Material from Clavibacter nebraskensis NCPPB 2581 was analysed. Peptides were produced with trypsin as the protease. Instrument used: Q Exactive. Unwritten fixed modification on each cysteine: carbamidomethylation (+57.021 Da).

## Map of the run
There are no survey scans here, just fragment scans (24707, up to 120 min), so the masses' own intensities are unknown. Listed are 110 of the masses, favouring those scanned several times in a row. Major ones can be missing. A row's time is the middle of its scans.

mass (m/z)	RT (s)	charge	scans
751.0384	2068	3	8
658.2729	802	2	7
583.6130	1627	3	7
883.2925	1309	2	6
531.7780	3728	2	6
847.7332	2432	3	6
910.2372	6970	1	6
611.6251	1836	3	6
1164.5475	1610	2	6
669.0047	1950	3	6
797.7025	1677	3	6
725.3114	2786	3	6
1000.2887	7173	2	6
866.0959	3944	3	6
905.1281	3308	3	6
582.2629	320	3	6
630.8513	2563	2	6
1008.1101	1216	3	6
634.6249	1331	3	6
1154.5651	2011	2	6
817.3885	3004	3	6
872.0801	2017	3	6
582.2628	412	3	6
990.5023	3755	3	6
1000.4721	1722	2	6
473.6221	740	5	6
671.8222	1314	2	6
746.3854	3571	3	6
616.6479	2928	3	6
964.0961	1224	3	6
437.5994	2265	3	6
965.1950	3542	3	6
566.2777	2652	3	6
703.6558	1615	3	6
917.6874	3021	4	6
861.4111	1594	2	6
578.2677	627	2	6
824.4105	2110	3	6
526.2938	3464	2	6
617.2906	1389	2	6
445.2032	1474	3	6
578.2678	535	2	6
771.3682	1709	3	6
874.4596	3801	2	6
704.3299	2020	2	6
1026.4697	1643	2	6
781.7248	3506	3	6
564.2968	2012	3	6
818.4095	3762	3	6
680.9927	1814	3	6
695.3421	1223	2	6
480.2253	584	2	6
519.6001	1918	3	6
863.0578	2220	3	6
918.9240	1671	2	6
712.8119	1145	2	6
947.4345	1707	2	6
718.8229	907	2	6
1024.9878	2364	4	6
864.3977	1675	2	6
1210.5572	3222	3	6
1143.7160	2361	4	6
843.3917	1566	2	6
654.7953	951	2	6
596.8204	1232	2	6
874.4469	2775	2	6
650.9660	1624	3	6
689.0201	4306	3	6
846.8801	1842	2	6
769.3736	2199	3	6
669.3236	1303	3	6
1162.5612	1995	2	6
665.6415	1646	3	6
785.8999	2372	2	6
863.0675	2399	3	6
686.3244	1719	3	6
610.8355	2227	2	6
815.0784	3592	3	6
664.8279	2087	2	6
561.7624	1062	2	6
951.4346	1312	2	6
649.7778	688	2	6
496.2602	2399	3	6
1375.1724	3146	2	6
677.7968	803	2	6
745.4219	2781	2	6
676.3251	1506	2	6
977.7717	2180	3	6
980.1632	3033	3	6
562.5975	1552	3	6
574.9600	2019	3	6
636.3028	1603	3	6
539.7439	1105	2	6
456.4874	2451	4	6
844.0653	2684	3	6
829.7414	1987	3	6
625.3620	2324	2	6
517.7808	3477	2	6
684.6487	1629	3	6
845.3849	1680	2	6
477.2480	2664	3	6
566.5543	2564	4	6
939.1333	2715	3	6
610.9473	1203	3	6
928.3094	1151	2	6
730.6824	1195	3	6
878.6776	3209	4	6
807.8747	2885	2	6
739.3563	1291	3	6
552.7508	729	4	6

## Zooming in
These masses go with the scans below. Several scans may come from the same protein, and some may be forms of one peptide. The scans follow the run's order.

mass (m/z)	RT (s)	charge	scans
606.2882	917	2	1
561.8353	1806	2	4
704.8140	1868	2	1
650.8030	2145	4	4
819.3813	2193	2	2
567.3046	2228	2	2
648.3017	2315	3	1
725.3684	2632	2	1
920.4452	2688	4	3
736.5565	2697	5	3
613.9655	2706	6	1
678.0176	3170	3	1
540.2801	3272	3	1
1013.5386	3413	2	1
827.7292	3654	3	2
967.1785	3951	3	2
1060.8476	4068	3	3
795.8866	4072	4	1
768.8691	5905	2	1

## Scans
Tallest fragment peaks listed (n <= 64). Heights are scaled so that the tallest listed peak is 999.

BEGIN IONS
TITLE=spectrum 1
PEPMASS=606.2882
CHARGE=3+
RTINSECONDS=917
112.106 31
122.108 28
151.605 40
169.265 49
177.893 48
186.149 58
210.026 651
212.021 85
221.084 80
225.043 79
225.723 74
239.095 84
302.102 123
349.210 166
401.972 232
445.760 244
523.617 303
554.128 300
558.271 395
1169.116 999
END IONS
Peak identities: -
Peptide call: not identified

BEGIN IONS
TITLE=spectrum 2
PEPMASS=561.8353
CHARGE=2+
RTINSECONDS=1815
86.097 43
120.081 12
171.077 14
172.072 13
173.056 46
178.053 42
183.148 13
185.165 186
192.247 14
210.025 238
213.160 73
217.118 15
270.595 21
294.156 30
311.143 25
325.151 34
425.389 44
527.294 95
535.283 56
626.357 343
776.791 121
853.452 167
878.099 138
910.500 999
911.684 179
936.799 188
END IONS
Peak identities: y5 at 527.294; y6 +V at 626.357; y9 +GNI at 910.500; b2 +LV at 213.160; y2-NH3 at 217.118; a2 at 185.165; GN internal at 172.072; VGH internal at 294.156; L/I immonium at 86.097
Peptide call: LVGNIVGHVSK
Confidence: 90%

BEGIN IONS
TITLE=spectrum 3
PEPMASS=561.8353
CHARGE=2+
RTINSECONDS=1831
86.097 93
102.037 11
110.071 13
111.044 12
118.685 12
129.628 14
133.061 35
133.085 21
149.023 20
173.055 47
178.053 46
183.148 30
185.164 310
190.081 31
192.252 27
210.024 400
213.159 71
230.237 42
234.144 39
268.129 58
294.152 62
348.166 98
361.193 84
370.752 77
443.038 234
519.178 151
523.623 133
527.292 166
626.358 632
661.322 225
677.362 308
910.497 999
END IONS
Same precursor as scan 2 and at about the same time. Recurring here: scan 2's b2, y5, y6 and y9.
Peak identities: y2 +SK at 234.144; y5 +GHV at 527.292; y6 +V at 626.358; y9 +GNI at 910.497; b2 +LV at 213.159; a2 at 185.164; L/I immonium at 86.097; H immonium at 110.071
Peptide call: LVGNIVGHVSK
Confidence: 90%

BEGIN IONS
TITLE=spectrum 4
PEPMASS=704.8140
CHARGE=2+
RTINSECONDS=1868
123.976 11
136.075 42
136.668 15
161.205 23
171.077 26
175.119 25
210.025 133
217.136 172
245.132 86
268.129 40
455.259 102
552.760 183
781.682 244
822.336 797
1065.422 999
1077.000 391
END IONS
Peak identities: y1 +R at 175.119; y7 at 822.336; y9 +NE at 1065.422; b2 +ML at 245.132; a2 at 217.136
Peptide call: MLVNESMDDAQR
Confidence: 90%

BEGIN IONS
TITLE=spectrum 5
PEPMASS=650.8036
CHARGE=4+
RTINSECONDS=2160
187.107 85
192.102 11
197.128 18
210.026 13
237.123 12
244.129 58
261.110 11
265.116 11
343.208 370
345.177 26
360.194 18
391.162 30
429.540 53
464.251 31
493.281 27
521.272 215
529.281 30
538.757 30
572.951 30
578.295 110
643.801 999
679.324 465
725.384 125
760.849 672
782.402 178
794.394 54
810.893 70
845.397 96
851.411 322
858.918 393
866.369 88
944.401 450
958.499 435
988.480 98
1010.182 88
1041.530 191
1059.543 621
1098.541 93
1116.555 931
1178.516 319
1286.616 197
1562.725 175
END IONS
Peak identities: y3 +PAR at 343.208; y5 +AD at 529.281; y8 +GAH at 794.394; y9 +G at 851.411; y10 +H at 988.480; y13 +PNS at 1286.616; y13²⁺ at 643.801; y13³⁺ at 429.540; y14²⁺ +A at 679.324; y15²⁺ +Y at 760.849; y17²⁺ +PV at 858.918; y17³⁺ at 572.951; b2 +YT at 265.116; b8-H2O at 866.369; a2 at 237.123; PV internal at 197.128; PVY internal at 360.194; FQD internal at 391.162
Peptide call: YTFQDAGTPVYAPNSHGGAHADPAR
Confidence: 90%

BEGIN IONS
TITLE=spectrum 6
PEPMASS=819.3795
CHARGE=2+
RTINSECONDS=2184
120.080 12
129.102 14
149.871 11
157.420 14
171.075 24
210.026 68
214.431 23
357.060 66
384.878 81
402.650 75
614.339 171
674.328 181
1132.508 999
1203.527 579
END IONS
Peak identities: y5 at 674.328; y10 at 1132.508; y11 +A at 1203.527; F immonium at 120.080
Peptide call: FSTVAGEQGSPDTWR
Confidence: 60%

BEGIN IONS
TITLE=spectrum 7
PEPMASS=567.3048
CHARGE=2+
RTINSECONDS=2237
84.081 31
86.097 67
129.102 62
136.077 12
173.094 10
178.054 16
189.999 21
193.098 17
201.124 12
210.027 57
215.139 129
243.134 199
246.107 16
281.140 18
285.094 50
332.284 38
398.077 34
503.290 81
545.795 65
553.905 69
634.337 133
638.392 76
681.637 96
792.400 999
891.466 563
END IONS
Peak identities: y4 at 503.290; y5 +M at 634.337; y7 +GT at 792.400; y8 +V at 891.466; b2 +IE at 243.134; a2 at 215.139; L/I immonium at 86.097
Peptide call: IEVGTMTLNR
Confidence: 75%

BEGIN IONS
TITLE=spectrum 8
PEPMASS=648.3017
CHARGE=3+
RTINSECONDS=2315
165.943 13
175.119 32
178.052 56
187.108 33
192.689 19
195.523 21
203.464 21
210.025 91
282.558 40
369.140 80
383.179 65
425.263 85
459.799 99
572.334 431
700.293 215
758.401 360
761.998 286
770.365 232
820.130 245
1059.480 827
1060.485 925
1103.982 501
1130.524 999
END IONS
Peak identities: y1 +R at 175.119; y3 +HI at 425.263; y4 +F at 572.334; y6 +AD at 758.401; y9 +GED at 1059.480; y10 +A at 1130.524; b6 at 700.293; y14-H2O²⁺ at 770.365; b3-NH3 at 369.140; y9 M+1 at 1060.485
Peptide call: QEQADQIAGEDADFHIR
Confidence: 90%

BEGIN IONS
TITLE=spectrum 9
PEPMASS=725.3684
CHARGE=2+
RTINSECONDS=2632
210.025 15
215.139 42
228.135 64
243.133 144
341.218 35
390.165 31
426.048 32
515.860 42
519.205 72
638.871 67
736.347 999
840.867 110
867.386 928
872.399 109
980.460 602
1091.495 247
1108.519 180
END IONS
Peak identities: y6 at 736.347; y7 +M at 867.386; y8 +I at 980.460; y9 +Q at 1108.519; b2 +LE at 243.133; y9-NH3 at 1091.495; a2 at 215.139; VQ internal at 228.135; VQI internal at 341.218; PYE internal at 390.165; PYEE internal at 519.205
Peptide call: LEVQIMPYEEAK
Confidence: 90%

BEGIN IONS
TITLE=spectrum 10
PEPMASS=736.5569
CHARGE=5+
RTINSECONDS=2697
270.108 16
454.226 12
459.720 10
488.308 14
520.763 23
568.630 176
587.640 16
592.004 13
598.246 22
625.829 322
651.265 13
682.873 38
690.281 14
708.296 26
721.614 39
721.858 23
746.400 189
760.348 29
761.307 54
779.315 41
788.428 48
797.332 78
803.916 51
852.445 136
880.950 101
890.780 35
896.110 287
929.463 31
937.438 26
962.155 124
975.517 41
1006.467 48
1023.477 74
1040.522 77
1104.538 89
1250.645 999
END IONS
Peak identities: y4 at 488.308; y6 +HY at 788.428; y8 +HD at 1040.522; y8²⁺ at 520.763; y10 +PL at 1250.645; y10²⁺ at 625.829; y13²⁺ +GAI at 746.400; y14²⁺ +D at 803.916; y15²⁺ +P at 852.445; y15³⁺ at 568.630; y16²⁺ +G at 880.950; y16³⁺ at 587.640; y25³⁺ at 896.110; b8 at 797.332; y8-NH3 at 1023.477; b6-H2O at 651.265; b7-H2O at 708.296; b8-H2O at 779.315; GPD internal at 270.108
Peptide call: YTTTDSGAPVASDEHSLSVGPDGAIPLHDHYLVEK
Confidence: 90%

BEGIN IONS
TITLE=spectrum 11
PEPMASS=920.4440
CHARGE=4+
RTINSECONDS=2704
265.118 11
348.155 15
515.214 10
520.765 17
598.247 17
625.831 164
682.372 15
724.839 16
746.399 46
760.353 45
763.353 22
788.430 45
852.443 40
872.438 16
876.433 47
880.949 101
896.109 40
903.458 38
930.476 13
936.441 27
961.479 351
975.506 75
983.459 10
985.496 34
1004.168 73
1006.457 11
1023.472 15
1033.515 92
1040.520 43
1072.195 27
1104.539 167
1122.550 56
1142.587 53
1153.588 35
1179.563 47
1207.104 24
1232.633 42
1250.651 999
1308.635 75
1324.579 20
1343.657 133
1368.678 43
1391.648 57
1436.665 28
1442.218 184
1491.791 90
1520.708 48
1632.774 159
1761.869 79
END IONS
The same neutral mass as scan 10, at another charge and at about the same time. Shared peaks include scan 10's y8, y8²⁺, y10, y10²⁺, y13²⁺, y15²⁺, y16²⁺ and y25³⁺.
Peak identities: y6 at 788.430; y7 +D at 903.458; y8 +H at 1040.520; y8²⁺ at 520.765; y9 +L at 1153.588; y10 +P at 1250.651; y10²⁺ at 625.831; y11²⁺ +I at 682.372; y13 +GA at 1491.791; y13²⁺ at 746.399; y15²⁺ +PD at 852.443; y16²⁺ +G at 880.949; y17²⁺ +V at 930.476; y21²⁺ at 1142.587; y22²⁺ +E at 1207.104; y24³⁺ +SD at 872.438; y25²⁺ +A at 1343.657; y25³⁺ at 896.109; y27³⁺ +PV at 961.479; y29³⁺ +GA at 1004.168; b2 +YT at 265.118; y10-H2O at 1232.633; b3-H2O at 348.155; PLHDHY internal at 763.353
Peptide call: YTTTDSGAPVASDEHSLSVGPDGAIPLHDHYLVEK
Confidence: 99%

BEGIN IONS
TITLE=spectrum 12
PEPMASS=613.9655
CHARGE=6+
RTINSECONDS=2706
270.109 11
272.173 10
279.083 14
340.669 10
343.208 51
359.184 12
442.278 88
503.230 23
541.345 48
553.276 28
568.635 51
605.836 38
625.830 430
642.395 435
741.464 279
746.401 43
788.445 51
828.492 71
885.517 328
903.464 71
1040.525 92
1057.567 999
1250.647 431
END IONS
Same neutral mass as scan 10, at another charge and at about the same time. The peaks in common include scan 10's y6, y8, y10, y10²⁺, y13²⁺ and y15³⁺.
Peak identities: y6 at 788.445; y7 +D at 903.464; y8 +H at 1040.525; y10 +PL at 1250.647; y10²⁺ at 625.830; y13²⁺ +GAI at 746.401; y15³⁺ +PD at 568.635; GPD internal at 270.109
Peptide call: YTTTDSGAPVASDEHSLSVGPDGAIPLHDHYLVEK
Confidence: 60%
Probable co-eluting peptide: VAGDGSVTVVAPR, charge 2, m/z 614.34; its peaks: y2 at 272.173; y4 at 442.278; y6 at 642.395; y7 at 741.464; y9 at 885.517; y11 at 1057.567

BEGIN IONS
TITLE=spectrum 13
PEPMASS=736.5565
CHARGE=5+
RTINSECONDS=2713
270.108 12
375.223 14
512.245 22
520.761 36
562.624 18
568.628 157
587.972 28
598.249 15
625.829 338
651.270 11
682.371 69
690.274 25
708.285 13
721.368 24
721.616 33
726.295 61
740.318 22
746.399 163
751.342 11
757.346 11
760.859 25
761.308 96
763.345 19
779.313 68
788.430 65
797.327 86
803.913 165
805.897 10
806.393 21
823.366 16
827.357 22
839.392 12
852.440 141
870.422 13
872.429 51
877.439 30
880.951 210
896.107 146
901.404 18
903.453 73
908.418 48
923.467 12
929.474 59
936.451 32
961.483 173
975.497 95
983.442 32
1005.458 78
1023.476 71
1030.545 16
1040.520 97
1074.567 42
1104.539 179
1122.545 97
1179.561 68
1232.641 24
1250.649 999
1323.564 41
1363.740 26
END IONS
Same neutral mass as scan 11, at another charge and at about the same time. Recurring here: that scan's y10²⁺, y11²⁺, y13²⁺, y15²⁺, y16²⁺, y24³⁺, y25³⁺ and y27³⁺.
Peak identities: y3 +VEK at 375.223; y6 +HYL at 788.430; y7 +D at 903.453; y8 +H at 1040.520; y8²⁺ at 520.761; y10 +PL at 1250.649; y10²⁺ at 625.829; y11 +I at 1363.740; y11²⁺ at 682.371; y13²⁺ +GA at 746.399; y14²⁺ +D at 803.913; y15²⁺ +P at 852.440; y15³⁺ at 568.628; y16²⁺ +G at 880.951; y19²⁺ +LSV at 1030.545; y24³⁺ at 872.429; y25³⁺ +A at 896.107; y27³⁺ +PV at 961.483; b7 at 726.295; b8 +A at 797.327; y8-NH3²⁺ at 512.245; y10-H2O at 1232.641; b7-H2O at 708.285; b8-H2O at 779.313; b18-H2O²⁺ at 901.404; GPD internal at 270.108
Peptide call: YTTTDSGAPVASDEHSLSVGPDGAIPLHDHYLVEK
Confidence: 90%

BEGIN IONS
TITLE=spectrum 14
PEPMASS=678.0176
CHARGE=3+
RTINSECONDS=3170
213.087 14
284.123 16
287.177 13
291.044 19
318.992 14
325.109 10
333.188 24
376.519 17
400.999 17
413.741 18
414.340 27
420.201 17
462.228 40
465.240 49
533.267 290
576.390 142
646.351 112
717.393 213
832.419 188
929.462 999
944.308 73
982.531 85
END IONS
Peak identities: y3 +ASR at 333.188; y4 +E at 462.228; y5 +A at 533.267; y6 +I at 646.351; y7 +A at 717.393; y8 +D at 832.419; y9 +P at 929.462; y9²⁺ at 465.240; DP internal at 213.087; PDA internal at 284.123
Peptide call: AVVTATALFNDPDAIAEASR
Confidence: 90%

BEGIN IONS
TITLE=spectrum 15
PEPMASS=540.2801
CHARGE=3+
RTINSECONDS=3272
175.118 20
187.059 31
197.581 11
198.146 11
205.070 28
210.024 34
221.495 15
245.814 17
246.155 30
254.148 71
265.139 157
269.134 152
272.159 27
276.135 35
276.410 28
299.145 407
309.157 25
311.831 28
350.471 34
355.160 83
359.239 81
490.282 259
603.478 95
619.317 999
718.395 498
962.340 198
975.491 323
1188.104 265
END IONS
Peak identities: y1 +R at 175.118; y2 +A at 246.155; y3 +L at 359.239; y4 +M at 490.282; y5 +E at 619.317; y6 +V at 718.395; y9 +GAE at 975.491; b3 +ASL at 272.159; b3-H2O at 254.148; FQ internal at 276.135; PGAE internal at 355.160
Peptide call: ASLFQPGAEVEMLAR
Confidence: 99%

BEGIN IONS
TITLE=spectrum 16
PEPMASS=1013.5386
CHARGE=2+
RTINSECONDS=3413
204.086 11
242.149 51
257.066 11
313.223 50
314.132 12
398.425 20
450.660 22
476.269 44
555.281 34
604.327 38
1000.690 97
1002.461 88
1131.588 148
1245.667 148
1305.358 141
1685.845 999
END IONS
Peak identities: y4 at 476.269; y5 +Q at 604.327; y10 at 1131.588; y15 at 1685.845; b3 +IAG at 242.149; PDT internal at 314.132
Peptide call: IAGVPDTQLDADILQTVEK
Confidence: 90%

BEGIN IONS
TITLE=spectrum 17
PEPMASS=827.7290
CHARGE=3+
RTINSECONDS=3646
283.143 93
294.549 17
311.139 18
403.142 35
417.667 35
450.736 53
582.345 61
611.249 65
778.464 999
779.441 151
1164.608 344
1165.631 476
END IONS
Peak identities: y4 at 582.345; y6 +PV at 778.464; y10 at 1164.608; b2 +FY at 311.139; a2 at 283.143
Peptide call: FYTDEGNYDLVGNNTPVFFIR
Confidence: 60%

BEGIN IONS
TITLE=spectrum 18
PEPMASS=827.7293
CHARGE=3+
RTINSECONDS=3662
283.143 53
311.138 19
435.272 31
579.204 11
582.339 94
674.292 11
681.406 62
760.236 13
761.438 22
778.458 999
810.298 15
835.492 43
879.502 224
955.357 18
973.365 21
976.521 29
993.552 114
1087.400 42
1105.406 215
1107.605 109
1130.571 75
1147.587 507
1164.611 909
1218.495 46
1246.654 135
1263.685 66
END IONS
Peak identities: y3 +FIR at 435.272; y4 +F at 582.339; y5 +V at 681.406; y6 +P at 778.458; y7 +T at 879.502; y8 +N at 993.552; y9 +N at 1107.605; y10 +G at 1164.611; y11 +V at 1263.685; b2 +FY at 311.138; b9 at 1105.406; b10 +L at 1218.495; y6-NH3 at 761.438; y8-NH3 at 976.521; y10-NH3 at 1147.587; y11-NH3 at 1246.654; b7-NH3 at 810.298; b8-NH3 at 973.365; b9-H2O at 1087.400; a2 at 283.143
Peptide call: FYTDEGNYDLVGNNTPVFFIR
Confidence: 99%

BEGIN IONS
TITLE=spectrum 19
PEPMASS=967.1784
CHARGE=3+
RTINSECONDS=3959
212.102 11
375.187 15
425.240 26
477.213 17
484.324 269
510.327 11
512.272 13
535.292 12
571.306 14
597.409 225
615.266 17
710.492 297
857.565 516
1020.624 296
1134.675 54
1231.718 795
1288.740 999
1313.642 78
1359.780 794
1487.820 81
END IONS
Peak identities: -
Peptide call: unassigned

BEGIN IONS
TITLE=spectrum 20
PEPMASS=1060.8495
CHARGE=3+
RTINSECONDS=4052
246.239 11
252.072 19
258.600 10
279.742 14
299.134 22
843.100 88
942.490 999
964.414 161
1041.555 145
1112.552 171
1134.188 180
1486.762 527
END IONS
Peak identities: y9 at 942.490; y10 +V at 1041.555; y14 at 1486.762; b8 at 964.414; PSN internal at 299.134
Peptide call: NPENYFAQIEQAAFAPSNFVPGIQTSPDK
Confidence: 60%

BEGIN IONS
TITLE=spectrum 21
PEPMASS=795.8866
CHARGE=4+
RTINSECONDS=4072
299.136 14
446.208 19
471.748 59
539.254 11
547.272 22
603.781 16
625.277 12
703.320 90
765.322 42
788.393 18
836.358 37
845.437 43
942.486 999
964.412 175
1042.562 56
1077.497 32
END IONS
Peak identities: y5 at 547.272; y8 +GIQ at 845.437; y9 +P at 942.486; y9²⁺ at 471.748; b6 at 765.322; b7 +A at 836.358; b8 +Q at 964.412; b9 +I at 1077.497; PSN internal at 299.136
Peptide call: NPENYFAQIEQAAFAPSNFVPGIQTSPDK
Confidence: 90%

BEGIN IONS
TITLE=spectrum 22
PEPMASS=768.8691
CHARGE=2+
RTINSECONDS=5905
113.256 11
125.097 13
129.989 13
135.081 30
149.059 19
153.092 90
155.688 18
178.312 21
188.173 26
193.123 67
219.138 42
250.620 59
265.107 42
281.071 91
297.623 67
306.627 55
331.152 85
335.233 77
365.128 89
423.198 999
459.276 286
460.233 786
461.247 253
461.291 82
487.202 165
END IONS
Peak identities: -
Peptide call: no peptide assigned

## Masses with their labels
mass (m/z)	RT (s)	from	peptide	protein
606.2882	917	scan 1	unassigned	-
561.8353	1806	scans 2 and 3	LVGNIVGHVSK	katA
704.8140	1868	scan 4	MLVNESMDDAQR	katA
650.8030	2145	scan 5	YTFQDAGTPVYAPNSHGGAHADPAR	katA
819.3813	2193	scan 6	FSTVAGEQGSPDTWR (uncertain)	katA, if the peptide is right
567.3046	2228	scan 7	IEVGTMTLNR (uncertain)	katA, if the peptide is right
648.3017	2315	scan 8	QEQADQIAGEDADFHIR	katA
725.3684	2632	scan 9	LEVQIMPYEEAK	katA
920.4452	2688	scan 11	YTTTDSGAPVASDEHSLSVGPDGAIPLHDHYLVEK	katA
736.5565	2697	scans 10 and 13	YTTTDSGAPVASDEHSLSVGPDGAIPLHDHYLVEK	katA
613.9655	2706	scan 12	YTTTDSGAPVASDEHSLSVGPDGAIPLHDHYLVEK (uncertain)	katA, if the peptide is right
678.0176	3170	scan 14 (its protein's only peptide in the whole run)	AVVTATALFNDPDAIAEASR	pdxS (rests on one peptide)
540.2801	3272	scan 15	ASLFQPGAEVEMLAR	katA
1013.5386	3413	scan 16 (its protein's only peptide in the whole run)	IAGVPDTQLDADILQTVEK	Esterase (A0AAI8ZGS3) (rests on one peptide)
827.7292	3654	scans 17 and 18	FYTDEGNYDLVGNNTPVFFIR	katA
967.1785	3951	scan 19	unassigned	-
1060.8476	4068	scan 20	NPENYFAQIEQAAFAPSNFVPGIQTSPDK (uncertain)	katA, if the peptide is right
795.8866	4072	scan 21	NPENYFAQIEQAAFAPSNFVPGIQTSPDK	katA
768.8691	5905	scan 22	unassigned	-

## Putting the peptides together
- Scans 2, 3, 4, 5, 8, 9, 10, 11, 13, 15, 18 and 21: 9 peptides of Catalase (katA, A0AAI8ZGQ4). These scans cover residues 6-40, 77-91, 115-135, 226-242, 258-269, 300-328, 372-396, 428-439 and 442-452 of its 509 residues. Scans 6, 7, 12, 17 and 20 may belong here too.